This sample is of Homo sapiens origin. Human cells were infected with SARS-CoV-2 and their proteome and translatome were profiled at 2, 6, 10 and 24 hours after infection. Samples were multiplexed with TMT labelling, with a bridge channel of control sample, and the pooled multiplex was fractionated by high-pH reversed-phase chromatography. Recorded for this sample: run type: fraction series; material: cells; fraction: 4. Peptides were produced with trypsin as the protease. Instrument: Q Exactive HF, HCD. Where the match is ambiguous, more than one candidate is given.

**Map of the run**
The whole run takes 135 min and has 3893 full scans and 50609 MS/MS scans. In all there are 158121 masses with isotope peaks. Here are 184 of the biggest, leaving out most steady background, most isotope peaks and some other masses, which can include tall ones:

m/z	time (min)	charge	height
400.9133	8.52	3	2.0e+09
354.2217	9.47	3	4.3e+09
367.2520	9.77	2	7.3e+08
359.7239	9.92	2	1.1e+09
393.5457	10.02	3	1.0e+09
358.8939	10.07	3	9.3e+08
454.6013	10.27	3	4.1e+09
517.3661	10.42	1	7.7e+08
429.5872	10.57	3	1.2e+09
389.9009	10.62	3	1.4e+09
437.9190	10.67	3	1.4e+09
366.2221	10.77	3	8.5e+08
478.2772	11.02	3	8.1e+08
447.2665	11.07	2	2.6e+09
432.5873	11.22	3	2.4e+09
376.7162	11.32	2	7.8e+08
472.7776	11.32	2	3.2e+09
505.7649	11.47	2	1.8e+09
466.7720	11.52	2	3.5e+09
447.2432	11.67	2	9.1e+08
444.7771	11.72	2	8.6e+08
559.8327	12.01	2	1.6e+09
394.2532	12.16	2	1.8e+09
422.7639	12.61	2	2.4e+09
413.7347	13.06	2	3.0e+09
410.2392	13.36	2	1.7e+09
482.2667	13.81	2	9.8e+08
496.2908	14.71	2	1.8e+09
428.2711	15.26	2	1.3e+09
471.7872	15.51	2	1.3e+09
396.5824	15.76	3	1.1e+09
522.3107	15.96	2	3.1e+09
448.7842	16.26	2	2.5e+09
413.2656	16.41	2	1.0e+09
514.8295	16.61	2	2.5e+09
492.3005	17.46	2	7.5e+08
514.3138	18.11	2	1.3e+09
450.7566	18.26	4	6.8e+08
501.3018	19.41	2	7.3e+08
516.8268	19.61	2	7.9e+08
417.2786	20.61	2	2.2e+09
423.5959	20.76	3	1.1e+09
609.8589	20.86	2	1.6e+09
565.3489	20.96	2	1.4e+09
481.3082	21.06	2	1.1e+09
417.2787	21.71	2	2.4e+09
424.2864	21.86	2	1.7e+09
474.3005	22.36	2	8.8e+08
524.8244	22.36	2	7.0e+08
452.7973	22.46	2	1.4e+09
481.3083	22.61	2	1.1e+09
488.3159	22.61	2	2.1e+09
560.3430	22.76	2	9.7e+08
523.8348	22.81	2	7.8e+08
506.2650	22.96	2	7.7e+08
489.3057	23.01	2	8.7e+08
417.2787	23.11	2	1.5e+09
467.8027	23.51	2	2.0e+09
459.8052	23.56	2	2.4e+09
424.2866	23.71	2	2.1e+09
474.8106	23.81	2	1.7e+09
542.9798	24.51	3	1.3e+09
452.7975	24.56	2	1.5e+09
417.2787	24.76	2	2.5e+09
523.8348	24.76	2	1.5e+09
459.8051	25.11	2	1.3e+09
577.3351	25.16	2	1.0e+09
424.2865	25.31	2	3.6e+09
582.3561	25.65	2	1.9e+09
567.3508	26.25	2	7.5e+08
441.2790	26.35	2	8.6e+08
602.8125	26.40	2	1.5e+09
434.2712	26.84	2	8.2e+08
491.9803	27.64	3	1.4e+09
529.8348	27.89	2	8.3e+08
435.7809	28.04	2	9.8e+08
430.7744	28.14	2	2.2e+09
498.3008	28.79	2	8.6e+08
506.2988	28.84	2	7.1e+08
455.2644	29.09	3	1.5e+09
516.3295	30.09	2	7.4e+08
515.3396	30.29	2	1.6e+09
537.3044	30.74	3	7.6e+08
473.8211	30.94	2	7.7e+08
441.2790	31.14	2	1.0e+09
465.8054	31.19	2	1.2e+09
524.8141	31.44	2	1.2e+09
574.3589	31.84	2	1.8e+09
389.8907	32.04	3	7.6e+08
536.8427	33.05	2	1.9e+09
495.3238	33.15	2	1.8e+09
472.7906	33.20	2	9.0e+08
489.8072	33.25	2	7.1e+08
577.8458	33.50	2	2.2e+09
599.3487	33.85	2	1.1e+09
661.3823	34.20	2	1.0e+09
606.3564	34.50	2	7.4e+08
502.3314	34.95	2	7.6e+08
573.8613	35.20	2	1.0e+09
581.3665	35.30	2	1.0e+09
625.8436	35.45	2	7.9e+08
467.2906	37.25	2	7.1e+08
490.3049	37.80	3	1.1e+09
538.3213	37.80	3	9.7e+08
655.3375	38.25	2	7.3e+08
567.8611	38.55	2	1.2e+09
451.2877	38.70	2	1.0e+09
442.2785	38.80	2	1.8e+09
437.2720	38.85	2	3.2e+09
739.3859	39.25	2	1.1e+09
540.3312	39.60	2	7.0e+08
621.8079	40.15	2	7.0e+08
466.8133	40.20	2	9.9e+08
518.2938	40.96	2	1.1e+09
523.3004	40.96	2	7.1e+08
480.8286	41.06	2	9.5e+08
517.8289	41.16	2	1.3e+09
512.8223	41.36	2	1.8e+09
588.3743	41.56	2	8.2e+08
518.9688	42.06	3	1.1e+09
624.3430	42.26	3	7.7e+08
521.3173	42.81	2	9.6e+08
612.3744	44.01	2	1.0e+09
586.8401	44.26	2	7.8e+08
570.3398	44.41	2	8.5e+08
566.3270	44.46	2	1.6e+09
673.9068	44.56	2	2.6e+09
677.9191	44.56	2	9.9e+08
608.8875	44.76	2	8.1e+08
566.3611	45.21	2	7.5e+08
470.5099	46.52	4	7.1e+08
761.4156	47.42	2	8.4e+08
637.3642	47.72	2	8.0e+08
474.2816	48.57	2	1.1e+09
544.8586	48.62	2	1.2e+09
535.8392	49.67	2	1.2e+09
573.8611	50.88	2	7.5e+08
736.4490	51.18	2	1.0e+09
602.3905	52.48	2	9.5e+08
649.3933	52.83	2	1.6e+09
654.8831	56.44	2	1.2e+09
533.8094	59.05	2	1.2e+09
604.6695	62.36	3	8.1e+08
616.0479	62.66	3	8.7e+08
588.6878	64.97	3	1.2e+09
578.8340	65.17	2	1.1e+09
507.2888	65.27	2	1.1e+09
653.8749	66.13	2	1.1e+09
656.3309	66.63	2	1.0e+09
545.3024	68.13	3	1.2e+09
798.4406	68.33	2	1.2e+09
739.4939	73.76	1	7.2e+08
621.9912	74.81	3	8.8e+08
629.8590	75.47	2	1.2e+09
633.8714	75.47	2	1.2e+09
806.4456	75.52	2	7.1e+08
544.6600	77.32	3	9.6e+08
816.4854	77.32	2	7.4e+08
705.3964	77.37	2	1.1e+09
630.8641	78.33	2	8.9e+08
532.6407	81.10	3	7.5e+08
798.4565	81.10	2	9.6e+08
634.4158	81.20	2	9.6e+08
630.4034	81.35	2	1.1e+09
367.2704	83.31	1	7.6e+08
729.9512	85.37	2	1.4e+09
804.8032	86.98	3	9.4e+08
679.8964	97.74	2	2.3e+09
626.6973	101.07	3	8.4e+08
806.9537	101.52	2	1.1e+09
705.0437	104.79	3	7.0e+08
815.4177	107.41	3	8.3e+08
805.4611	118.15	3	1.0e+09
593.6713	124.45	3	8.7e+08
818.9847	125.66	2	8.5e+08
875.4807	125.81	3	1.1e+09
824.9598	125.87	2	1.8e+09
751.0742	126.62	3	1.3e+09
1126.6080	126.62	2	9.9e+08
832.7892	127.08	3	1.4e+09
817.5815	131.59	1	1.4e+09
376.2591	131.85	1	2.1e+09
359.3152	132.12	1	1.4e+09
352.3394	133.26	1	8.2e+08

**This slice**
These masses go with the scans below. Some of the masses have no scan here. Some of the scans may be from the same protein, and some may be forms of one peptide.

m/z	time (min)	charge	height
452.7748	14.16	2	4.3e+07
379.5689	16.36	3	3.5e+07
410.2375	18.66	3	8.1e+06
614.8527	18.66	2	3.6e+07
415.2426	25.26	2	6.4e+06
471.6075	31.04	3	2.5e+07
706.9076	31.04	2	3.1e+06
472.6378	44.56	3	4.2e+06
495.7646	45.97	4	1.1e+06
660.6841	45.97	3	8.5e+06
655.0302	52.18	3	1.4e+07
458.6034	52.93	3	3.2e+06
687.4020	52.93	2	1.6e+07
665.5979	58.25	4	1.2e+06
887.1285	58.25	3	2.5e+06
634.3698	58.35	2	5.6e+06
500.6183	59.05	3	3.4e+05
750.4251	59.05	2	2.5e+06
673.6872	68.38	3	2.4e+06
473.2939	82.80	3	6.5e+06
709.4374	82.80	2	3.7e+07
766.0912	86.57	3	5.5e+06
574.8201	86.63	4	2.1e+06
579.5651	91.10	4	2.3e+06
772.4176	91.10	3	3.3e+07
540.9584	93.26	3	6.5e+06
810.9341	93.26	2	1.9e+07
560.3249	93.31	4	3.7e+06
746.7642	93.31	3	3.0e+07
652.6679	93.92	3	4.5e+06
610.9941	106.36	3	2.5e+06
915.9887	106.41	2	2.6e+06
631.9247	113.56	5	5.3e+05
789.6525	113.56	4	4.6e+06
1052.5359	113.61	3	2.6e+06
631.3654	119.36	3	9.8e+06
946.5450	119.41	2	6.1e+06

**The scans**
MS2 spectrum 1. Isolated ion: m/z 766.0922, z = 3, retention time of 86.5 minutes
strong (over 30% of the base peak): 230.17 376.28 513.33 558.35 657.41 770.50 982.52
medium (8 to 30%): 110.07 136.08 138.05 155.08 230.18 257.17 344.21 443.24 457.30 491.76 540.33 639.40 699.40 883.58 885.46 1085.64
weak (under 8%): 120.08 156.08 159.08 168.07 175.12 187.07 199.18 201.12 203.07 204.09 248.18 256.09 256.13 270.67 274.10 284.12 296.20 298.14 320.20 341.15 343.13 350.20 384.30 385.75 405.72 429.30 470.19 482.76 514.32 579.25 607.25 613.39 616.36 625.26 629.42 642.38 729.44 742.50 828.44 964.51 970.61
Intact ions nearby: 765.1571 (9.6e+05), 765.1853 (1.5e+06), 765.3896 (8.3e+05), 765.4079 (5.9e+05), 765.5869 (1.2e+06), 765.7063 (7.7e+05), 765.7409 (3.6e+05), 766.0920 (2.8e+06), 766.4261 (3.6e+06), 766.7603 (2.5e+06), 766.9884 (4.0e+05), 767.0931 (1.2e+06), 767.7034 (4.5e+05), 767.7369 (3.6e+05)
Assignment: (tmt)-NLTVILSDASAPGEGEHK(tmt)
Probability correct: 99%
Source protein: 5'-3' exoribonuclease 2 (XRN2, Q9H0D6)
Peak identities: b4 at 657.41, b5 at 770.50, b3 at 558.35, y1 at 376.28, whole tag at 230.17, y2 at 513.33, y7 at 982.52, y7 2+ at 491.76, b4-H2O at 639.40, b6 at 883.58, y4 at 699.40, Imm-H at 110.07, y6 at 885.46, b2 at 457.30, b1 at 344.21, b3-H2O at 540.33, y2 2+ at 257.17, internal-PG at 155.08, b8 at 1085.64, y6 2+ at 443.24, internal-PGE at 284.12, a4 at 629.42, y4 2+ at 350.20, internal-SD at 203.07, a2 at 429.30, internal-PGEGEH at 607.25, internal-PGEGE at 470.19, y7-H2O 2+ at 482.76, internal-DA at 187.07, internal-PGEG at 341.15, y5-H2O 2+ at 405.72, internal-AS at 159.08, y3 at 642.38, y7-H2O at 964.51, y5 at 828.44, a5 at 742.50, internal-SDA-H2O at 256.09, internal-SAP at 256.13, internal-TV at 201.12, b7 at 970.61, internal-SDA at 274.10

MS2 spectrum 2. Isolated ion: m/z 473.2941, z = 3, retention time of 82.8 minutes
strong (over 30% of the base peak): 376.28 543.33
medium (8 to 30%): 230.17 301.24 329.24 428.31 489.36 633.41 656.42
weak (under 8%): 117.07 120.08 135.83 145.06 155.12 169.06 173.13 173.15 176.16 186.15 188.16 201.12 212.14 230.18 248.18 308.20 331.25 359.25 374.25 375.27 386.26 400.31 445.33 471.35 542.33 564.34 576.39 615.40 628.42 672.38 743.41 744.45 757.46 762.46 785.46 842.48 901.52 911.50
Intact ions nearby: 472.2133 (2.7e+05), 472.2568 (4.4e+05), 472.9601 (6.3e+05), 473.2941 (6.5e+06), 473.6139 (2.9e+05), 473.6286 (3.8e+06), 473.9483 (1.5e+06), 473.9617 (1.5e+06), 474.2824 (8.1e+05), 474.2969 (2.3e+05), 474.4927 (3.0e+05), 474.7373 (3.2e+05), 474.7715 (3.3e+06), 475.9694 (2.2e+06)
Assignment: (tmt)-VVDLEGSLK(tmt)
Probability correct: 99%
Source protein: Leucine-rich repeat-containing protein 47 (LRRC47, Q8N1G4)
Peak identities: b3 at 543.33, y1 at 376.28, whole tag at 230.17, b4 at 656.42, b1 at 329.24, y2 at 489.36, y4 at 633.41, b2 at 428.31, a1 at 301.24, internal-SL-CO at 173.13, y3 at 576.39, b5 at 785.46, y2-H2O at 471.35, b6 at 842.48, y4-H2O at 615.40, a4 at 628.42, b7-H2O at 911.50, y5-H2O at 744.45, a5 at 757.46, internal-SL at 201.12, y1-NH3 at 359.25, a2 at 400.31, internal-GS at 145.06, y5 at 762.46, internal-GS-CO at 117.07, y4-H2O 2+ at 308.20

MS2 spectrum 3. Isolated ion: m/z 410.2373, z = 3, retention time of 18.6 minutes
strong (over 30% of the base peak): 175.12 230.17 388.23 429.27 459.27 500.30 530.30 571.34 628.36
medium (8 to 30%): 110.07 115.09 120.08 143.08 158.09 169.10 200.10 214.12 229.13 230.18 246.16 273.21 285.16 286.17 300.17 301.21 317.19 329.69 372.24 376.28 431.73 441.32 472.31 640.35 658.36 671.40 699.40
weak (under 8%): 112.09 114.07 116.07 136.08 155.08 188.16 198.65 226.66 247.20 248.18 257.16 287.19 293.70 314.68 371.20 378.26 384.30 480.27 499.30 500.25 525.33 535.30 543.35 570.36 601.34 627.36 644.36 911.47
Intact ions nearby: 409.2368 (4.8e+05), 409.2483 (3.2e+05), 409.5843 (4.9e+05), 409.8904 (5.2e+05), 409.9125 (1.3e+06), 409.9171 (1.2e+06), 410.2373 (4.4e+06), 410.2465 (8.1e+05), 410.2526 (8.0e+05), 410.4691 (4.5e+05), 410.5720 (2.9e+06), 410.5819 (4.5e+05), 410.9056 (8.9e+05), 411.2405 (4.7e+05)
Assignment: (tmt)-AAGAAGAAAAAAR
Probability correct: 99%
Source protein: Uncharacterized protein C2orf72 (C2orf72, A6NCS6)
Peak identities: b4 at 500.30, b6 at 628.36, y4 at 388.23, y5 at 459.27, b3 at 429.27, y1 at 175.12, whole tag at 230.17, b5 at 571.34, y6 at 530.30, internal-AA at 143.08, internal-AA-CO at 115.09, internal-AAA at 214.12, a4 at 472.31, y3 at 317.19, b7 at 699.40, y1-NH3 at 158.09, y2-NH3 at 229.13, b2 at 372.24, b1 at 301.21, y3-NH3 at 300.17, a1 at 273.21, y8 at 658.36, internal-AGA at 200.10, a7 at 671.40, internal-AAAA at 285.16, y2 at 246.16, y7 at 601.34, y4-NH3 at 371.20, Imm-R-NH3 at 112.09, y12-NH3 at 911.47, a5 at 543.35

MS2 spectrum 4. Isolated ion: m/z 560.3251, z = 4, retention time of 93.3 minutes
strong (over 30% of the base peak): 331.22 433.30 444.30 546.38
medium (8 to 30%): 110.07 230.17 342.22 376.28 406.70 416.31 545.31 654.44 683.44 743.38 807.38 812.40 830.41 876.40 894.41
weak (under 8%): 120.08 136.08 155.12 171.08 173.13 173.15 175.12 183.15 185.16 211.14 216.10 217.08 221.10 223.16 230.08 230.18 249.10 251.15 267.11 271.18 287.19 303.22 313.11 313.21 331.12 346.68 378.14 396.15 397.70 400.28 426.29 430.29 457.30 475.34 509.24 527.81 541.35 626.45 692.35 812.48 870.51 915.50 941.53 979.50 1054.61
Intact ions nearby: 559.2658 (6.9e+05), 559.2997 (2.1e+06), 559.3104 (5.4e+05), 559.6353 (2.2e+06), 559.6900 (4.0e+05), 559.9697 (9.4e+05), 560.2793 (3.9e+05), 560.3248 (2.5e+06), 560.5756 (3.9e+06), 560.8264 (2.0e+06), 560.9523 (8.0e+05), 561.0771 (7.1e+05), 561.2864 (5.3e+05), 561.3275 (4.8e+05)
Assignment: (tmt)-TIPLTDNTVIEEHLGK(tmt)
Probability correct: 99%
Source protein: Ribosomal protein uL30-like (RPL7L1, Q6DKI1)
Peak identities: b2 at 444.30, y2 at 433.30, y3 at 546.38, b1 at 331.22, whole tag at 230.17, Imm-H at 110.07, y1 at 376.28, b4 at 654.44, a2 at 416.31, y4 at 683.44, y4 2+ at 342.22, y6 at 941.53, a4 at 626.45, b2-H2O at 426.29, internal-IP-CO at 183.15, internal-EH at 267.11, y5 at 812.48, internal-EH-H2O at 249.10, internal-TDN-H2O at 313.11, y7 at 1054.61, a1 at 303.22, internal-HL at 251.15, internal-EEH at 396.15, internal-EEH-H2O at 378.14, internal-IEEH at 509.24, internal-NT at 216.10, b6 at 870.51, internal-HL-CO at 223.16, internal-DN at 230.08, y7 2+ at 527.81, internal-IP at 211.14, internal-TDN at 331.12, b3 at 541.35, internal-TD at 217.08

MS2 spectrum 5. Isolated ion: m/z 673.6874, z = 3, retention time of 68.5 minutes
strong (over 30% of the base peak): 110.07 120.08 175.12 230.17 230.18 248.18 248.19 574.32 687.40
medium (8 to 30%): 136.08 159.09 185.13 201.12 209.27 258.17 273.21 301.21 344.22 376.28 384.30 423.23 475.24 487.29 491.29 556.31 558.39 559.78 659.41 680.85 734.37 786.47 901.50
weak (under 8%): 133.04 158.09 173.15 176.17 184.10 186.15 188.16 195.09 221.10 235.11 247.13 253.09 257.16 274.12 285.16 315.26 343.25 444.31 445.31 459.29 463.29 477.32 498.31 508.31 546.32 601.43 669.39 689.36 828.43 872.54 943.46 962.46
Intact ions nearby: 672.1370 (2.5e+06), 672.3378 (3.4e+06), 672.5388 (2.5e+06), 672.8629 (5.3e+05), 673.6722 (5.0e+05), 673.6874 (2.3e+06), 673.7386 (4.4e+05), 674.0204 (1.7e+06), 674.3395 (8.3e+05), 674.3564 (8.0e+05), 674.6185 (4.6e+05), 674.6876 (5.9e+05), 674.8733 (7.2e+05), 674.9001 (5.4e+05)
Assignment: (tmt)-AWSLVDSADNSEAIRR
Probability correct: 99%
Source protein: Aftiphilin (AFTPH, Q6ULP2)
Peak identities: whole tag at 230.17, b3 at 574.32, y1 at 175.12, b4 at 687.40, Imm-W at 159.09, b1 at 301.21, y10 2+ at 559.78, b2 at 487.29, b6 at 901.50, y7 2+ at 423.23, a1 at 273.21, b3-H2O at 556.31, y4 2+ at 258.17, b5 at 786.47, a4 at 659.41, b4-H2O at 669.39, y8-NH3 at 943.46, y4-NH3 at 498.31, y1-NH3 at 158.09, y7-NH3 at 828.43, y3 at 444.31, a3 at 546.32, a2 at 459.29

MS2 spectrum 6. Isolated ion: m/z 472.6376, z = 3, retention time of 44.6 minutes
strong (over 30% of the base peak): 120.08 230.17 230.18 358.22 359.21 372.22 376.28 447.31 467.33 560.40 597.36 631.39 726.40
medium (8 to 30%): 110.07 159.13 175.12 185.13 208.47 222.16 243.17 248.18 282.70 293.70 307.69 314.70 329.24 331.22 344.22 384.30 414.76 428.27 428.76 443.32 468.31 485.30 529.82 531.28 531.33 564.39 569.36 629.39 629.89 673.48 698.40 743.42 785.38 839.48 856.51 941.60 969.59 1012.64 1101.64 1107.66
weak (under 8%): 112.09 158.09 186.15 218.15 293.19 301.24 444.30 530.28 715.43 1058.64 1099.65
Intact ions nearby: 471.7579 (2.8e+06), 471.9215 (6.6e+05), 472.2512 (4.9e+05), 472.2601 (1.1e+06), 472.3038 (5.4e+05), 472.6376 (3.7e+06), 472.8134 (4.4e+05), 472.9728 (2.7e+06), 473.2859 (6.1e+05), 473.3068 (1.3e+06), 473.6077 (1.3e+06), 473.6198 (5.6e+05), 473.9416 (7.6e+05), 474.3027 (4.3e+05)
Assignment: (tmt)-VREEILAK(tmt)
Probability correct: 99%
Source protein: 5'-3' exoribonuclease 2 (XRN2, Q9H0D6)
Peak identities: whole tag at 230.17, y2 at 447.31, b4-NH3 at 726.40, b4 2+ at 372.22, y1 at 376.28, y3 at 560.40, b3-NH3 at 597.36, b2-H2O at 467.33, internal-LA at 185.13, b4 at 743.42, b2 2+ at 243.17, b5-NH3 at 839.48, b2-NH3 at 468.31, y4 at 673.48, b1 at 329.24, b5 at 856.51, b6 2+ at 485.30, b3 2+ at 307.69, b6 at 969.59, a6 at 941.60, b5 2+ at 428.76, a4 at 715.43, a1 at 301.24, Imm-R-NH3 at 112.09

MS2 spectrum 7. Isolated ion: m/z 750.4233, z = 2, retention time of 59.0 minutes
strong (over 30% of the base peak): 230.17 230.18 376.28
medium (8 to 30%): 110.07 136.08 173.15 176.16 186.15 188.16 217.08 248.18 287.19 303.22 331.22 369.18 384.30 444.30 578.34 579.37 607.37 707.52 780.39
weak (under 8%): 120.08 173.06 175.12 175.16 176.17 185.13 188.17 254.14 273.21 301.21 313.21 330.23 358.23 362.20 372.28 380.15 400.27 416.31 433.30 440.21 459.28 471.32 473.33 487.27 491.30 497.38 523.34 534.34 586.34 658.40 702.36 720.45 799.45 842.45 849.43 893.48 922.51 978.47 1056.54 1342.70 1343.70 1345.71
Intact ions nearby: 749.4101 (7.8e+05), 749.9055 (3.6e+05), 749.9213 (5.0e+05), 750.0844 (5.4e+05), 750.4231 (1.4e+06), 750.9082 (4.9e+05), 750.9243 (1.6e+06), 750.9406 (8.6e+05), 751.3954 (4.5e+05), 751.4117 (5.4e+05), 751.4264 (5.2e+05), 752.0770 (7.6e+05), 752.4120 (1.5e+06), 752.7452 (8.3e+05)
Assignment: (tmt)-TLYISDSDK(tmt)
Probability correct: 99%
Source protein: Recombining binding protein suppressor of hairless (RBPJ, Q06330)
Peak identities: whole tag at 230.17, y1 at 376.28, b1 at 331.22, b2 at 444.30, b3 at 607.37, Imm-Y at 136.08, y3 at 578.34, a1 at 303.22, y5 at 780.39, a3 at 579.37, b6 at 922.51, b4 at 720.45, a2 at 416.31, y6 at 893.48, y2 at 491.30, y7 at 1056.54

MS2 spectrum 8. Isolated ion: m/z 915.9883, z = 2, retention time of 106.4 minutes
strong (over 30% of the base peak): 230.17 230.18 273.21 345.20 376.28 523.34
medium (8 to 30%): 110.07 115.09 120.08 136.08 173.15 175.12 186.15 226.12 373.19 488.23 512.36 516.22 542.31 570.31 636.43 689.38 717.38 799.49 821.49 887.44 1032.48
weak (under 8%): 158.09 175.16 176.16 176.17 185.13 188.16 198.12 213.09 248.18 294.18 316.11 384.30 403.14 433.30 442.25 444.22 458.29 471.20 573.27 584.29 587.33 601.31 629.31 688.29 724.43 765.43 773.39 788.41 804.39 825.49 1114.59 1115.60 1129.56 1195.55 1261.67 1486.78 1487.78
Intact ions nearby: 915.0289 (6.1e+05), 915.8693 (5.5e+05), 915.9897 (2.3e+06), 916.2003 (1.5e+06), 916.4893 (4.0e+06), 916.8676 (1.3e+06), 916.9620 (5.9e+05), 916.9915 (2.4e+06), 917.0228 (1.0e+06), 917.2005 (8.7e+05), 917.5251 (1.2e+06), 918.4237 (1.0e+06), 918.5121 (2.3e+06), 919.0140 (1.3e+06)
Assignment: (tmt)-DPQFAEDYIFK(tmt)
Probability correct: 99%
Source protein: 5'-3' exoribonuclease 2 (XRN2, Q9H0D6)
Peak identities: whole tag at 230.17, b1 at 345.20, y1 at 376.28, y2 at 523.34, b7 at 1032.48, b3 at 570.31, y4 at 799.49, Imm-Y at 136.08, b4 at 717.38, a4 at 689.38, a3 at 542.31, Imm-F at 120.08, y3 at 636.43, internal-PQF at 373.19, internal-PQFAED at 688.29, b5 at 788.41, b8 at 1195.55, y10 isotope at 1487.78, internal-PQFA at 444.22, b2 at 442.25, internal-AED at 316.11, internal-PQFAE at 573.27, y7 isotope at 1115.60, y7 at 1114.59, y8 at 1261.67, y10 at 1486.78

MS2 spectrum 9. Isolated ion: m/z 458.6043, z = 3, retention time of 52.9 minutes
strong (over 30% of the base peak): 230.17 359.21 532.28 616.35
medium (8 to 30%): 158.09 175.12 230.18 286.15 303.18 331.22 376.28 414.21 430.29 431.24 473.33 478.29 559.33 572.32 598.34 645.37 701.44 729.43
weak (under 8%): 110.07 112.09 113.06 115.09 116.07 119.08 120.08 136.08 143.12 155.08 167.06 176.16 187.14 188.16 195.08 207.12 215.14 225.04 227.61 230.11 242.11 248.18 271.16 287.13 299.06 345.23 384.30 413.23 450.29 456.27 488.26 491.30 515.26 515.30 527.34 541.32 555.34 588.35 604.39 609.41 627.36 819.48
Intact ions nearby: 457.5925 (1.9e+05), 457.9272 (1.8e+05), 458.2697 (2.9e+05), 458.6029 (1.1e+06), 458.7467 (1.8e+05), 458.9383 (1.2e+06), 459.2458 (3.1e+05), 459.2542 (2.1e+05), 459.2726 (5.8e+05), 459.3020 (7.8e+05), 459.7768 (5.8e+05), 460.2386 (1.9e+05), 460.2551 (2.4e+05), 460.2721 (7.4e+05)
Assignment: (tmt)-EVTGIITQGAR
Probability correct: 99%
Source protein: Lactadherin (MFGE8, Q08431)
Peak identities: whole tag at 230.17, b4 at 616.35, y5 at 532.28, b1 at 359.21, b3 at 559.33, y1 at 175.12, b5 at 729.43, a5 at 701.44, y6 at 645.37, y4 at 431.24, y3 at 303.18, a1 at 331.22, y1-NH3 at 158.09, b4-H2O at 598.34, y4-NH3 at 414.21, y3-NH3 at 286.15, a2 at 430.29, internal-TQ at 230.11, a4 at 588.35, b3-H2O at 541.32, internal-TQG at 287.13, Imm-R-NH3 at 112.09, y4-H2O at 413.23, internal-IT-CO at 187.14, y6-H2O at 627.36, y5-NH3 at 515.26, internal-IT at 215.14

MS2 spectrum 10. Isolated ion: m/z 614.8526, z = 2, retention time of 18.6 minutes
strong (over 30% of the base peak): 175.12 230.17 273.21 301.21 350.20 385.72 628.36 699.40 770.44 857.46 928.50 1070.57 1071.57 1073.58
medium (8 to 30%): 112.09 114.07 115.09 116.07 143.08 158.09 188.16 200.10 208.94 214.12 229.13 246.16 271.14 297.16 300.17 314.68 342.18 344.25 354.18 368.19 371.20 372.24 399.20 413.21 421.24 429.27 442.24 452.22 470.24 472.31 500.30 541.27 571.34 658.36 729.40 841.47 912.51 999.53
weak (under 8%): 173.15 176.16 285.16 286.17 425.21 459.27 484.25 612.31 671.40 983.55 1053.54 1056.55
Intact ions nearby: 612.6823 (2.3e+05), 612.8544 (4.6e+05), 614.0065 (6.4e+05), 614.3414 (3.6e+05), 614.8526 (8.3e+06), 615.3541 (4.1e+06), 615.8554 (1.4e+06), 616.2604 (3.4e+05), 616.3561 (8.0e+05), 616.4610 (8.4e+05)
The same neutral mass as scan 3, in a different charge state and at about the same time. Recurring here: that scan's b4, b5, b6, b7, y1, y2, y5 and y8.
Assignment: (tmt)-AAGAAGAAAAAAR
Probability correct: 99%
Source protein: Uncharacterized protein C2orf72 (C2orf72, A6NCS6)
Peak identities: whole tag at 230.17, y1 at 175.12, b6 at 628.36, b7 at 699.40, b1 at 301.21, y12 at 928.50, b8 at 770.44, a1 at 273.21, y11 at 857.46, b4 at 500.30, b9 at 841.47, b2 at 372.24, y1-NH3 at 158.09, b3 at 429.27, y9 at 729.40, y2-NH3 at 229.13, b5 at 571.34, y3-NH3 at 300.17, b10 at 912.51, a2 at 344.25, y8 at 658.36, internal-AA at 143.08, internal-AGAA at 271.14, internal-AA-CO at 115.09, a4 at 472.31, internal-AAA at 214.12, y5-NH3 at 442.24, y2 at 246.16, y4-NH3 at 371.20, internal-AGA at 200.10, Imm-R-NH3 at 112.09, y5 at 459.27, internal-AAAA at 285.16, a7 at 671.40, b11 at 983.55

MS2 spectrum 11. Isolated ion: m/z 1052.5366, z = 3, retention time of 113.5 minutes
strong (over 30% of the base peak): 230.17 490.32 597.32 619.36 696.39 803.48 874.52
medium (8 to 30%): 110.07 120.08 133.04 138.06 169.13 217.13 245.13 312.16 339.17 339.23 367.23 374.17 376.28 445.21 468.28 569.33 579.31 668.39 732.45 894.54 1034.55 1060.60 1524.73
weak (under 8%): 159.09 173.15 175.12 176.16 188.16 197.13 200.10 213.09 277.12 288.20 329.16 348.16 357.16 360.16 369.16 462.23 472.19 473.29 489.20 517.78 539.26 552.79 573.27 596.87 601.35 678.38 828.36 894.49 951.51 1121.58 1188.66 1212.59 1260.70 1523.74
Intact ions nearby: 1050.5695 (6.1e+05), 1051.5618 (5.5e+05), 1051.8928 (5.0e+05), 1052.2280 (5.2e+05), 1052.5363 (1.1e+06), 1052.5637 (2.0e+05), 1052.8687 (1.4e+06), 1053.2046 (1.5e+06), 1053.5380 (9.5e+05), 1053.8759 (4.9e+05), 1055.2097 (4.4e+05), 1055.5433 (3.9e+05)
Assignment: (tmt)-HTEVPTGTC(cam)PVDPFEAQWAALENK(tmt)
Probability correct: 99%
Source protein: Protein numb homolog (NUMB, P49757)
Peak identities: b4 at 696.39, whole tag at 230.17, b3 at 597.32, y5 at 803.48, y2 at 490.32, y3 at 619.36, y6 at 874.52, y1 at 376.28, internal-PF-CO at 217.13, internal-PF at 245.13, b1 at 367.23, internal-PFE at 374.17, internal-PVD at 312.16, y4 at 732.45, a4 at 668.39, Imm-F at 120.08, internal-VP-CO at 169.13, b3-H2O at 579.31, y7 at 1060.60, a1 at 339.23, b2 at 468.28, Imm-C(cam) at 133.04, Imm-H at 110.07, a3 at 569.33, internal-PFEA at 445.21, b8-H2O at 1034.55, b12 isotope at 1524.73, internal-AQ at 200.10, internal-C(cam)PVD at 472.19, Imm-W at 159.09, b9 at 1212.59, b12 at 1523.74, internal-FE at 277.12, internal-DPF at 360.16, internal-FEA at 348.16, b8-H2O 2+ at 517.78, y3-H2O at 601.35, b6 at 894.49, internal-C(cam)PV at 357.16, internal-PFEAQ at 573.27, internal-DP at 213.09, internal-VP at 197.13, b7 at 951.51, internal-DPFE at 489.20, internal-WAA at 329.16, y2-NH3 at 473.29, b4-H2O at 678.38, y8 at 1188.66

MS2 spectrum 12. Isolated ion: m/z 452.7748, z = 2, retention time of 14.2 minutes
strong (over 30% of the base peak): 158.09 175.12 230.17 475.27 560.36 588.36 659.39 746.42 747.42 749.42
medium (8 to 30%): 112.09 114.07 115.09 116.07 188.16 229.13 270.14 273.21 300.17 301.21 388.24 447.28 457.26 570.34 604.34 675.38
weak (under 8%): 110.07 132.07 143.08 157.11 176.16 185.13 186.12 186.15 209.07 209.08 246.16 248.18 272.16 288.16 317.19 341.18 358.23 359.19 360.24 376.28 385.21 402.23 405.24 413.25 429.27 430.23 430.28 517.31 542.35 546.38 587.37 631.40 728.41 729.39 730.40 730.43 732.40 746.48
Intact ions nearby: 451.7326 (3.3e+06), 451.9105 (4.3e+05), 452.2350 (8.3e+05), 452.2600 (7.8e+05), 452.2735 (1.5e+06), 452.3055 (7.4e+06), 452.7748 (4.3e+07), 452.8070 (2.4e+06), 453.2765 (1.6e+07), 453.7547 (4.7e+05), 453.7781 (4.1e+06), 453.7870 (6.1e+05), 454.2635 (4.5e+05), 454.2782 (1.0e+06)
Assignment: (tmt)-ASSLAAR
Probability correct: 99%
Source protein: Uncharacterized protein C2orf72 (C2orf72, A6NCS6) (or a close relative)
Peak identities: y1 at 175.12, b3 at 475.27, b4 at 588.36, whole tag at 230.17, b5 at 659.39, y1-NH3 at 158.09, a4 at 560.36, y2-NH3 at 229.13, b1 at 301.21, b3-H2O at 457.26, internal-AA-CO at 115.09, a1 at 273.21, y3-NH3 at 300.17, y6 at 604.34, a3 at 447.28, b4-H2O at 570.34, b2 at 388.24, Imm-R-NH3 at 112.09, internal-SSL-H2O at 270.14, a5 at 631.40, internal-AA at 143.08, b6 at 730.43, y5 at 517.31, y2 at 246.16, y3 at 317.19, internal-SSLA at 359.19, y1-H2O at 157.11, internal-SSL at 288.16, y4-NH3 at 413.25, y4 at 430.28, a2 at 360.24, internal-LA at 185.13, internal-SLA at 272.16

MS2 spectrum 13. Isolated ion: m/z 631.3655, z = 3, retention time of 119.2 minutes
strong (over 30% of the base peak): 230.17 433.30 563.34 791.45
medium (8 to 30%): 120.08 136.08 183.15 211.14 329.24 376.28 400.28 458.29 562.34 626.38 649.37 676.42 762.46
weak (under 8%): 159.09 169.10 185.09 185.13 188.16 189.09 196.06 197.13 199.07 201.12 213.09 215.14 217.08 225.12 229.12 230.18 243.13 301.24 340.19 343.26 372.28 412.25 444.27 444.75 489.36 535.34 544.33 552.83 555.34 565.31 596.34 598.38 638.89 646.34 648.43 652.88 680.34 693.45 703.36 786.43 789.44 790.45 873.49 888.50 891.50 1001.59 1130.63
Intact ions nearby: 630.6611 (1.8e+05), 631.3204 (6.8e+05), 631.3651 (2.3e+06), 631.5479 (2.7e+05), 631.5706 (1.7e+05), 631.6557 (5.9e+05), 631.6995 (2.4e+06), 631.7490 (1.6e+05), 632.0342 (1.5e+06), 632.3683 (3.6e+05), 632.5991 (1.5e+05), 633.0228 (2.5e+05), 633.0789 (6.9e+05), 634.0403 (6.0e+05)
Assignment: (tmt)-VAYLDPLELSEGK(tmt)
Probability correct: 99%
Source protein: Basal cell adhesion molecule (BCAM, P50895)
Peak identities: b5 at 791.45, y2 at 433.30, b3 at 563.34, whole tag at 230.17, y4 at 649.37, y1 at 376.28, b2 at 400.28, b4 at 676.42, internal-PL-CO at 183.15, y3 at 562.34, Imm-Y at 136.08, b1 at 329.24, internal-PL at 211.14, y5 at 762.46, internal-PLE at 340.19, a1 at 301.24, internal-DP-CO at 185.09, a3 at 535.34, y3-H2O at 544.33, b6 at 888.50, y6 at 891.50, b7 at 1001.59, internal-LE-CO at 215.14, internal-LE at 243.13, internal-LD at 229.12, internal-SE at 217.08, internal-LE-H2O at 225.12, y6-H2O at 873.49, a4 at 648.43, a2 at 372.28, internal-DP at 213.09, internal-SE-CO at 189.09, b8 at 1130.63, internal-LS at 201.12, internal-SE-H2O at 199.07

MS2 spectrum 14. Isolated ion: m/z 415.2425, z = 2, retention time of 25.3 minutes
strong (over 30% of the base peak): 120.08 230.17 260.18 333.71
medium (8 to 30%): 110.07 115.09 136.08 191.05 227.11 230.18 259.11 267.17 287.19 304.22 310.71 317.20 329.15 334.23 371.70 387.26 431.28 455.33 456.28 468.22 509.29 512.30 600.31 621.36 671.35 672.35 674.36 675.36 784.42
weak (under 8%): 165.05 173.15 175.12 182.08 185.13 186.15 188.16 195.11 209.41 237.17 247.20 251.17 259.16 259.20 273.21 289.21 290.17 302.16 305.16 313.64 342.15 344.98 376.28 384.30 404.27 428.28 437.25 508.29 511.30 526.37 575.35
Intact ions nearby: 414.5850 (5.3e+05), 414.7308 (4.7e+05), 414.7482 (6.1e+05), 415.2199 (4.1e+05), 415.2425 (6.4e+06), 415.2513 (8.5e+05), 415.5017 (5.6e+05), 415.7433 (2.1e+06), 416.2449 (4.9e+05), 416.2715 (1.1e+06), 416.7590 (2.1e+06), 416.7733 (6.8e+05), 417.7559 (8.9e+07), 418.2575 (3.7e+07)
Assignment: unassigned

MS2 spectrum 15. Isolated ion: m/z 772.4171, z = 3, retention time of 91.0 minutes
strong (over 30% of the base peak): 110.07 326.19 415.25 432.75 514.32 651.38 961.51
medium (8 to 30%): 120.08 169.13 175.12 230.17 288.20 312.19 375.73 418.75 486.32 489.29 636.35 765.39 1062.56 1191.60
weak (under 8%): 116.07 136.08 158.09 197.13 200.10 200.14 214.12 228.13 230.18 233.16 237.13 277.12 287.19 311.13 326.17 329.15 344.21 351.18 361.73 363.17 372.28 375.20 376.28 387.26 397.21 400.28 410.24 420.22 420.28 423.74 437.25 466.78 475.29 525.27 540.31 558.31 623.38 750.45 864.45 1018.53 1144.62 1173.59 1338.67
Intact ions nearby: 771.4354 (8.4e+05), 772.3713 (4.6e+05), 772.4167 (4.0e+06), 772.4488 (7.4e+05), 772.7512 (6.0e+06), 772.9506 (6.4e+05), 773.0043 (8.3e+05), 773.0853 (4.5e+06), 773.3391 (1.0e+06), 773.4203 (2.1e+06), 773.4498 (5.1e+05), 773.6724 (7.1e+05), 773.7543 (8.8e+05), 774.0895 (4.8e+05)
Assignment: (tmt)-NAVHVNLFETPVEAQYVR
Probability correct: 99%
Source protein: Lactadherin (MFGE8, Q08431)
Peak identities: b3 at 514.32, Imm-H at 110.07, b4 2+ at 326.19, b6 2+ at 432.75, b2 at 415.25, b4 at 651.38, y8 at 961.51, b5 2+ at 375.73, y1 at 175.12, y5 at 636.35, whole tag at 230.17, internal-PV-CO at 169.13, b7 2+ at 489.29, Imm-F at 120.08, a3 at 486.32, y10 at 1191.60, y6 at 765.39, y9 at 1062.56, y11 at 1338.67, internal-PVE at 326.17, internal-PV at 197.13, b1 at 344.21, a2 at 387.26, y7 at 864.45, a4 at 623.38, b5 at 750.45, internal-VN at 214.12, internal-NL-CO at 200.14, internal-AQ at 200.10, internal-PVEA at 397.21, Imm-Y at 136.08, y10-H2O at 1173.59, internal-PVEAQ at 525.27, internal-HVN at 351.18, y1-NH3 at 158.09, y3-NH3 at 420.22, internal-NL at 228.13, internal-EAQ-H2O at 311.13, y3 at 437.25, internal-VH at 237.13, b6-H2O 2+ at 423.74, internal-NLF at 375.20, internal-AQY at 363.17, internal-EAQ at 329.15, internal-FE at 277.12

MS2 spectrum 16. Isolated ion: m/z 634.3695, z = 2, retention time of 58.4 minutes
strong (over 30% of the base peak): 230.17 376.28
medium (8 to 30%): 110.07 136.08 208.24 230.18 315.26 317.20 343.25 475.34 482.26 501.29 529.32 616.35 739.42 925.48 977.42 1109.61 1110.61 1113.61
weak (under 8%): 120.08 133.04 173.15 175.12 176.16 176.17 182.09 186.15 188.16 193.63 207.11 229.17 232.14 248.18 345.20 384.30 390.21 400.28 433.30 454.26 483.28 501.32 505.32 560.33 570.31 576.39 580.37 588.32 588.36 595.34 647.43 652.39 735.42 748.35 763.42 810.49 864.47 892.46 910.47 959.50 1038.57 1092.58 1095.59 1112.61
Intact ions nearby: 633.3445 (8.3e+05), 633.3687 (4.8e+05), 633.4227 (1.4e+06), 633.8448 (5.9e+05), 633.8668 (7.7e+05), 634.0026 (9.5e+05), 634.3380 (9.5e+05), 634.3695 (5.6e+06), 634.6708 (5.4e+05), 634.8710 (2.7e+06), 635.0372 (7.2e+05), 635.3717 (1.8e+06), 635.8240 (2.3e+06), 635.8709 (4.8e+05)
Assignment: (tmt)-LGESFEK(tmt)
Probability correct: 99%
Source protein: ELL-associated factor 1 (EAF1, Q96JC9) (or a close relative)
Peak identities: whole tag at 230.17, y1 at 376.28, b3 at 529.32, y6 at 925.48, a1 at 315.26, b1 at 343.25, y4 at 739.42, b4 at 616.35, y2 at 505.32, b2 at 400.28, b6 at 892.46, Imm-F at 120.08, y3 at 652.39, a5 at 735.42, a4 at 588.36, a3 at 501.32, b5 at 763.42, a6 at 864.47

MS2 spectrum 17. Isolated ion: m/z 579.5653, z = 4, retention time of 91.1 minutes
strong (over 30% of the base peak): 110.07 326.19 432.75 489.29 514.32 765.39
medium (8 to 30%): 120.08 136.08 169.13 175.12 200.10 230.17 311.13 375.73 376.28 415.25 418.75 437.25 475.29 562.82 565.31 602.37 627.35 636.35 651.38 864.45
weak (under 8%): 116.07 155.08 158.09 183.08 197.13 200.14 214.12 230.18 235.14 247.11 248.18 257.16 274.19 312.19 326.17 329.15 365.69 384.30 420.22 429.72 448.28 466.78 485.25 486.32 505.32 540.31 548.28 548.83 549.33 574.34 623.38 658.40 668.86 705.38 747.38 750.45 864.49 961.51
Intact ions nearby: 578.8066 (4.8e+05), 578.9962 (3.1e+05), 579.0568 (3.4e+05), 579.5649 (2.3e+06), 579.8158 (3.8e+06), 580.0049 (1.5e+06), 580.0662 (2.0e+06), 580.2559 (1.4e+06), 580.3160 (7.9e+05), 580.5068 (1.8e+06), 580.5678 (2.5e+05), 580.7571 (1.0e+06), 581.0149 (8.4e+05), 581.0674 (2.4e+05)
Same neutral mass as scan 15, at another charge and at about the same time. Recurring here: that scan's b6 2+, b7 2+, y1, y3, y5, y6, y7 and y8.
Assignment: (tmt)-NAVHVNLFETPVEAQYVR
Probability correct: 99%
Source protein: Lactadherin (MFGE8, Q08431)
Peak identities: b6 2+ at 432.75, b4 2+ at 326.19, b7 2+ at 489.29, b3 at 514.32, y6 at 765.39, Imm-H at 110.07, y5 at 636.35, Imm-F at 120.08, y1 at 175.12, b4 at 651.38, Imm-Y at 136.08, b5 2+ at 375.73, internal-PV-CO at 169.13, whole tag at 230.17, b2 at 415.25, y3 at 437.25, b8 2+ at 562.82, y4 at 565.31, b9 2+ at 627.35, internal-AQ at 200.10, y7 at 864.45, internal-EAQ-H2O at 311.13, b5 at 750.45, internal-PV at 197.13, y8 at 961.51, b10-H2O 2+ at 668.86, y2-NH3 at 257.16, y6-H2O at 747.38, y2 at 274.19, y4-NH3 at 548.28, y1-NH3 at 158.09, internal-EAQ at 329.15, y3-NH3 at 420.22, internal-VN at 214.12, a4 at 623.38, b6 at 864.49, a3 at 486.32, internal-PVE at 326.17

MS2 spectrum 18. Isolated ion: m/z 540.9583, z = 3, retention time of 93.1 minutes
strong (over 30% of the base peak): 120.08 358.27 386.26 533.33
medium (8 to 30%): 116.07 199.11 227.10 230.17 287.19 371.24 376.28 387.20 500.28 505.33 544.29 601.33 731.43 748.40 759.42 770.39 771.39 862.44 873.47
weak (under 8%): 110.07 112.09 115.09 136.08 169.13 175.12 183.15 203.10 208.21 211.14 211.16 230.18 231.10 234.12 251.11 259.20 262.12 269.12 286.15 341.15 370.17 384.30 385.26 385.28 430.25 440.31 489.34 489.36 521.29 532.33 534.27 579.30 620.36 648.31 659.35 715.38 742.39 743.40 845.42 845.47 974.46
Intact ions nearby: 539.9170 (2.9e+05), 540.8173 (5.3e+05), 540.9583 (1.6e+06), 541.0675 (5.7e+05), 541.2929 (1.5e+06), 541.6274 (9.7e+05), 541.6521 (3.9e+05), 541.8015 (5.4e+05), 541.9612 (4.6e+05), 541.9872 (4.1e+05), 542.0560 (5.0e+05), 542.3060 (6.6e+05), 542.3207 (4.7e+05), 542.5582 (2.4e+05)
Assignment: (tmt)-GVFPENFTERVP
Probability correct: 99%
Source protein: Myc box-dependent-interacting protein 1 (BIN1, O00499)
Peak identities: b3 at 533.33, b2 at 386.26, Imm-F at 120.08, a2 at 358.27, a3 at 505.33, b1 at 287.19, y5 at 601.33, whole tag at 230.17, y1 at 116.07, y4 at 500.28, internal-PE at 227.10, b5 at 759.42, y6 at 748.40, y3 at 371.24, y7 at 862.44, internal-PE-CO at 199.11, a5 at 731.43, b6 at 873.47, internal-TER at 387.20, Imm-R-NH3 at 112.09, internal-PEN at 341.15, y7-NH3 at 845.42, internal-TE at 231.10, internal-ER at 286.15, internal-NF-CO at 234.12, internal-FTER at 534.27, a1 at 259.20, internal-TE-CO at 203.10, internal-NF at 262.12, a6 at 845.47, y8-NH3 at 974.46

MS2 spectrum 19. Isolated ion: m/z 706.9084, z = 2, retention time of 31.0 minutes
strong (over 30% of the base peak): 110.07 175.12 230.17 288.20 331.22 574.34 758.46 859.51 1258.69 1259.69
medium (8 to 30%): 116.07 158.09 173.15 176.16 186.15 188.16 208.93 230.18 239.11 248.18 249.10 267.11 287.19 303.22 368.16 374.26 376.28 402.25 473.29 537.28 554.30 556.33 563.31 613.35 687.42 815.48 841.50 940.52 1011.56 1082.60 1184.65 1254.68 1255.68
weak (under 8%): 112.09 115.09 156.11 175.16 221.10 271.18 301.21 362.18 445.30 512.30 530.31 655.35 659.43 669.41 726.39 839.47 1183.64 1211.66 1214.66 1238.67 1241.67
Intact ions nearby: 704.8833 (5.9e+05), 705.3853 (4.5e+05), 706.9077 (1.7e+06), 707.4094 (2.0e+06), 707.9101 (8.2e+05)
Assignment: (tmt)-TAATLATHELR
Probability correct: 99%
Source protein: Leucine-rich repeat-containing protein 47 (LRRC47, Q8N1G4)
Peak identities: whole tag at 230.17, Imm-H at 110.07, y2 at 288.20, y1 at 175.12, b4 at 574.34, b6 at 758.46, b1 at 331.22, b7 at 859.51, b5 at 687.42, b3 at 473.29, b7-H2O at 841.50, b2 at 402.25, a1 at 303.22, internal-TH at 239.11, internal-HE at 267.11, y1-NH3 at 158.09, y10 at 1082.60, internal-THE at 368.16, y4 at 554.30, b4-H2O at 556.33, y9 at 1011.56, b9 2+ at 563.31, y8 at 940.52, a2 at 374.26, internal-HE-H2O at 249.10, y4-NH3 at 537.28, y5 at 655.35, b5-H2O at 669.41, y7 at 839.47, y6 at 726.39, a5 at 659.43, Imm-R-NH3 at 112.09, y2-NH3 at 271.18, a3 at 445.30, internal-TH-H2O at 221.10

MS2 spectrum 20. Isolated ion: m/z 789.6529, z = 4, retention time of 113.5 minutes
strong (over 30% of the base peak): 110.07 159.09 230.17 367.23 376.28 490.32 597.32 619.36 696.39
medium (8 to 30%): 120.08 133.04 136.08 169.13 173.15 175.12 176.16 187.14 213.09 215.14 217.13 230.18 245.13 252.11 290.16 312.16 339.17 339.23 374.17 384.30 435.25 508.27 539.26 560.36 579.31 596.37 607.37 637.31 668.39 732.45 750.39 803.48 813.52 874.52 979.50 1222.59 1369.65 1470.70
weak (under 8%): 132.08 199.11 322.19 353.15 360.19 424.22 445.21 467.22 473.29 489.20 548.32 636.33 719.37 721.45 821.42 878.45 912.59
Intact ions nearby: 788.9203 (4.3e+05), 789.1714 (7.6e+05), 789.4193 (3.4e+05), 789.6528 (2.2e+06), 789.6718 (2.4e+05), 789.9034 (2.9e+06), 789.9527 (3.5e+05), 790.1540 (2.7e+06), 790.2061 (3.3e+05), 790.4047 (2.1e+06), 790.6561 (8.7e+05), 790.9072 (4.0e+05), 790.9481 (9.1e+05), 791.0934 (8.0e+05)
Same neutral mass as scan 11, at another charge and at about the same time. The peaks in common include that scan's b3, b4, y1, y2, y3, y4, y5 and y6.
Assignment: (tmt)-HTEVPTGTC(cam)PVDPFEAQWAALENK(tmt)
Probability correct: 90%
Source protein: Protein numb homolog (NUMB, P49757)
Peak identities: whole tag at 230.17, b1 at 367.23, b4 at 696.39, b3 at 597.32, y1 at 376.28, Imm-W at 159.09, y3 at 619.36, Imm-H at 110.07, y2 at 490.32, a1 at 339.23, Imm-F at 120.08, y5 at 803.48, b3-H2O at 579.31, y4 at 732.45, internal-PVD at 312.16, internal-PFE at 374.17, internal-PF-CO at 217.13, y6 at 874.52, internal-DP at 213.09, Imm-C(cam) at 133.04, b3-H2O 2+ at 290.16, internal-PF at 245.13, a4 at 668.39, internal-PFEA at 445.21, internal-PT at 199.11, internal-DPFE at 489.20, y2-NH3 at 473.29

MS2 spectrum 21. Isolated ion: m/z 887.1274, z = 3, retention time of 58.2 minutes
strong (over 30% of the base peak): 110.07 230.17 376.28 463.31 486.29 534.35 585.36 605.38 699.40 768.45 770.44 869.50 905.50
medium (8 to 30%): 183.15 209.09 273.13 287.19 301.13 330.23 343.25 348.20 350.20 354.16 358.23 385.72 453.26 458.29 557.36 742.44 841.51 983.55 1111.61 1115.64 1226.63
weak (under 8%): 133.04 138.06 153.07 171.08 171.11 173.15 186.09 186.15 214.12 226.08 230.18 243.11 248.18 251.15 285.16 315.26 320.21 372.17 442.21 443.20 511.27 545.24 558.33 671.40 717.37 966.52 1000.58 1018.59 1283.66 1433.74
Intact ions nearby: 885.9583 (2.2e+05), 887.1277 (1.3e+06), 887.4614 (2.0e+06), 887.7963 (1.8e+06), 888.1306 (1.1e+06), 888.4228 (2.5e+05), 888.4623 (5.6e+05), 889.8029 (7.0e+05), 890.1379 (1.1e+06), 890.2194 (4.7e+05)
Assignment: (tmt)-GAQVNAVNQN(deam)GC(cam)TPLHYAASK(tmt)
Probability correct: 99%
Source protein: 26S proteasome non-ATPase regulatory subunit 10 (PSMD10, O75832)
Peak identities: y5 at 768.45, y4 at 605.38, Imm-H at 110.07, b6 at 770.44, b5 at 699.40, b3 at 486.29, whole tag at 230.17, b7 at 869.50, y3 at 534.35, y2 at 463.31, b4 at 585.36, y6 at 905.50, y1 at 376.28, y8 at 1115.64, b8 at 983.55, b2 at 358.23, internal-HY at 301.13, internal-HY-CO at 273.13, a6 at 742.44, a7 at 841.51, a4 at 557.36, a3 at 458.29, y6 2+ at 453.26, b10 at 1226.63, internal-PLH at 348.20, a2 at 330.23, b9 at 1111.61, b1 at 287.19, internal-LH at 251.15, internal-VN at 214.12, y7 at 1018.59, a5 at 671.40, b8-NH3 at 966.52, internal-HYA at 372.17, internal-NQ at 243.11, y7-H2O at 1000.58, Imm-C(cam) at 133.04, y11 2+ at 717.37, internal-VNA at 285.16, internal-HYAA at 443.20, y8 2+ at 558.33, internal-NA at 186.09, y11 at 1433.74, internal-PLHY at 511.27, b11 at 1283.66, internal-AV at 171.11

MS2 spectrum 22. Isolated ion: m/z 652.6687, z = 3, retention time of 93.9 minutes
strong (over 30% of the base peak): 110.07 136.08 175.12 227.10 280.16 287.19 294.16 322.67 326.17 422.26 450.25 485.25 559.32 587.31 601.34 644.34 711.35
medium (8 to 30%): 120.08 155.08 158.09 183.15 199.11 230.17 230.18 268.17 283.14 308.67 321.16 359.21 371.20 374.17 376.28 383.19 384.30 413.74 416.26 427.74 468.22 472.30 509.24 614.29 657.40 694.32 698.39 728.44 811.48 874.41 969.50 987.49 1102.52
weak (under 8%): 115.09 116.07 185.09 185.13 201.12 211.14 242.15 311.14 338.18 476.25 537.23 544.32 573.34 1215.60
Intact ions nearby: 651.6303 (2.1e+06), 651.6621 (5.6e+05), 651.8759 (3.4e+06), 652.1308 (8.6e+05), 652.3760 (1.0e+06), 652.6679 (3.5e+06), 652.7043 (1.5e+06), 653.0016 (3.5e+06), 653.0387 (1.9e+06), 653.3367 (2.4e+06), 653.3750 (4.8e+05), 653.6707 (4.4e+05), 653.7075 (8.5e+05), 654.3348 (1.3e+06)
Assignment: (tmt)-GYHGPLDLYPEFYR
Probability correct: 99%
Source protein: Alpha-1,2-mannosyltransferase ALG9 (ALG9, Q9H6U8)
Peak identities: y3 at 485.25, b2 at 450.25, y5 at 711.35, Imm-H at 110.07, b4 at 644.34, b4 2+ at 322.67, b3 2+ at 294.16, b3 at 587.31, a2 at 422.26, Imm-Y at 136.08, y1 at 175.12, internal-PE at 227.10, a3 at 559.32, internal-PLD at 326.17, b1 at 287.19, whole tag at 230.17, internal-PL-CO at 183.15, y7 at 987.49, internal-PEF at 374.17, Imm-F at 120.08, internal-GP at 155.08, y6 at 874.41, internal-PE-CO at 199.11, y8 at 1102.52, b5 2+ at 371.20, y5-NH3 at 694.32, internal-GPLD at 383.19, y1-NH3 at 158.09, y2-NH3 at 321.16, b7 at 969.50, internal-FY-CO at 283.14, y4 at 614.29, b6 2+ at 427.74, y3-NH3 at 468.22, internal-GPL at 268.17, internal-PL at 211.14, internal-FY at 311.14, y9 at 1215.60, internal-YPEF at 537.23, y2 at 338.18, b7-H2O 2+ at 476.25
Likely interfering peptide: (tmt)-ELEPITTSQALQIAGR [z=3] - y4 at 416.26, b2 at 472.30, y5 at 544.32, b3 at 601.34, y6 at 657.40, b4 at 698.39, y7 at 728.44, b5 at 811.48

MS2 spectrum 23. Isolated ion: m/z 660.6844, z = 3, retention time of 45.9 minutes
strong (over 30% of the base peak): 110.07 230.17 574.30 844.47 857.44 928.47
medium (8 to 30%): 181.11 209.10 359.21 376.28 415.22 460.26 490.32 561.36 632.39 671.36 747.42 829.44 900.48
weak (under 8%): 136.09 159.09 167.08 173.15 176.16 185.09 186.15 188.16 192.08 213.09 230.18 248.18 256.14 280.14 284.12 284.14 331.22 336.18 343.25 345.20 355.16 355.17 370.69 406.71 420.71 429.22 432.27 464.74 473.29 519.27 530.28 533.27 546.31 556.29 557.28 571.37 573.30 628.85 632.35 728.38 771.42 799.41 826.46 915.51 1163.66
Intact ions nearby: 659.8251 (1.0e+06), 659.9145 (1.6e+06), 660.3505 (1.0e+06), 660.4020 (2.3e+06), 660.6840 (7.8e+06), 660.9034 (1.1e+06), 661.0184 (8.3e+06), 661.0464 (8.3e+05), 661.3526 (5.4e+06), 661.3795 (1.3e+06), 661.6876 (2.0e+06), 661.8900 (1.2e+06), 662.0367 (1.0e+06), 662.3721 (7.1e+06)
Assignment: (tmt)-ETNPWAHAPDAANK(tmt)
Probability correct: 99%
Source protein: Protein numb homolog (NUMB, P49757)
Peak identities: Imm-H at 110.07, b3 at 574.30, whole tag at 230.17, b6 at 928.47, y6 at 844.47, b5 at 857.44, y4 at 632.39, a5 at 829.44, y1 at 376.28, internal-AH at 209.10, internal-AH-CO at 181.11, b4 at 671.36, y2 at 490.32, y3 at 561.36, b2 at 460.26, b1 at 359.21, a6 at 900.48, y5 at 747.42, a3 at 546.31, y7 at 915.51, internal-APD at 284.12, internal-PD at 213.09, internal-PW at 284.14, internal-PW-CO at 256.14, internal-AHA at 280.14, internal-APDA at 355.16, b7 2+ at 533.27, y2-NH3 at 473.29, b3-H2O at 556.29, Imm-W at 159.09, b3-NH3 at 557.28, a1 at 331.22, internal-PD-CO at 185.09, internal-PWA at 355.17, y6-H2O at 826.46, a2 at 432.27

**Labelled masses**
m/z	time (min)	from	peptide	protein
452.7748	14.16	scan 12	(tmt)-ASSLAAR	C2orf72 (or a close relative)
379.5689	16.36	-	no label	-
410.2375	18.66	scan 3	(tmt)-AAGAAGAAAAAAR	C2orf72
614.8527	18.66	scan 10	(tmt)-AAGAAGAAAAAAR	C2orf72
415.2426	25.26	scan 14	no label	-
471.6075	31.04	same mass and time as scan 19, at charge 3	(tmt)-TAATLATHELR	LRRC47
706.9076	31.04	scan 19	(tmt)-TAATLATHELR	LRRC47
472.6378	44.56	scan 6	(tmt)-VREEILAK(tmt)	XRN2
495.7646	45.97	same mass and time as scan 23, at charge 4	(tmt)-ETNPWAHAPDAANK(tmt)	NUMB
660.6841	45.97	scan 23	(tmt)-ETNPWAHAPDAANK(tmt)	NUMB
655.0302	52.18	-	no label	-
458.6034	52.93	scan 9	(tmt)-EVTGIITQGAR	MFGE8
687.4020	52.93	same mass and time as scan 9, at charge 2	(tmt)-EVTGIITQGAR	MFGE8
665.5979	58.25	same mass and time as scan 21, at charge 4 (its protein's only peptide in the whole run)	(tmt)-GAQVNAVNQN(deam)GC(cam)TPLHYAASK(tmt)	PSMD10 (rests on one peptide)
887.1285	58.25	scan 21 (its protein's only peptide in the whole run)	(tmt)-GAQVNAVNQN(deam)GC(cam)TPLHYAASK(tmt)	PSMD10 (rests on one peptide)
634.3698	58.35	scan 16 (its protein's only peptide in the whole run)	(tmt)-LGESFEK(tmt)	EAF1 (or a close relative) (rests on one peptide)
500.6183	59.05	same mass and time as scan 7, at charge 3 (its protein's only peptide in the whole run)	(tmt)-TLYISDSDK(tmt)	RBPJ (rests on one peptide)
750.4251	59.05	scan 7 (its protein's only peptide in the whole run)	(tmt)-TLYISDSDK(tmt)	RBPJ (rests on one peptide)
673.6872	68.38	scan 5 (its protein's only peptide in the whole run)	(tmt)-AWSLVDSADNSEAIRR	AFTPH (rests on one peptide)
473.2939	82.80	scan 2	(tmt)-VVDLEGSLK(tmt)	LRRC47
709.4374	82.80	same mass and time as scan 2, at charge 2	(tmt)-VVDLEGSLK(tmt)	LRRC47
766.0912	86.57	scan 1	(tmt)-NLTVILSDASAPGEGEHK(tmt)	XRN2
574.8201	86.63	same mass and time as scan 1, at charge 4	(tmt)-NLTVILSDASAPGEGEHK(tmt)	XRN2
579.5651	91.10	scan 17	(tmt)-NAVHVNLFETPVEAQYVR	MFGE8
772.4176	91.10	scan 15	(tmt)-NAVHVNLFETPVEAQYVR	MFGE8
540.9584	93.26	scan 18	(tmt)-GVFPENFTERVP	BIN1
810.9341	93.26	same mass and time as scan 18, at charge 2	(tmt)-GVFPENFTERVP	BIN1
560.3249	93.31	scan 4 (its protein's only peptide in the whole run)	(tmt)-TIPLTDNTVIEEHLGK(tmt)	RPL7L1 (rests on one peptide)
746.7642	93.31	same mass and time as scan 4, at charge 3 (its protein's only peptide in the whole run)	(tmt)-TIPLTDNTVIEEHLGK(tmt)	RPL7L1 (rests on one peptide)
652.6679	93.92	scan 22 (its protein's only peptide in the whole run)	(tmt)-GYHGPLDLYPEFYR	ALG9 (rests on one peptide)
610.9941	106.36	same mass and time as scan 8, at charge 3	(tmt)-DPQFAEDYIFK(tmt)	XRN2
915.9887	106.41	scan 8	(tmt)-DPQFAEDYIFK(tmt)	XRN2
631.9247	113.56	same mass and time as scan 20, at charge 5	(tmt)-HTEVPTGTC(cam)PVDPFEAQWAALENK(tmt)	NUMB
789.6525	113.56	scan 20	(tmt)-HTEVPTGTC(cam)PVDPFEAQWAALENK(tmt)	NUMB
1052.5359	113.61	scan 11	(tmt)-HTEVPTGTC(cam)PVDPFEAQWAALENK(tmt)	NUMB
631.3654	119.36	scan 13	(tmt)-VAYLDPLELSEGK(tmt)	BCAM
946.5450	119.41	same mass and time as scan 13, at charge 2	(tmt)-VAYLDPLELSEGK(tmt)	BCAM

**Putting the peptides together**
- Scans 1, 6 and 8: 3 peptides of 5'-3' exoribonuclease 2 (XRN2, Q9H0D6). These scans cover residues 135-142, 190-207 and 757-767 of its 950 residues.
- Scans 2 and 19: 2 peptides of Leucine-rich repeat-containing protein 47 (LRRC47, Q8N1G4). These scans cover residues 371-381 and 555-563 of its 583 residues.
- Scans 3, 10 and 12: 2 peptides of Uncharacterized protein C2orf72 (C2orf72, A6NCS6). These scans cover residues 88-100 and 113-119 of its 295 residues. 1 of the peptides could also come from a close relative.
- Scans 9, 15 and 17: 2 peptides of Lactadherin (MFGE8, Q08431). These scans cover residues 189-206 and 298-308 of its 387 residues.
- Scans 11, 20 and 23: 2 peptides of Protein numb homolog (NUMB, P49757). These scans cover residues 393-406 and 603-626 of its 651 residues.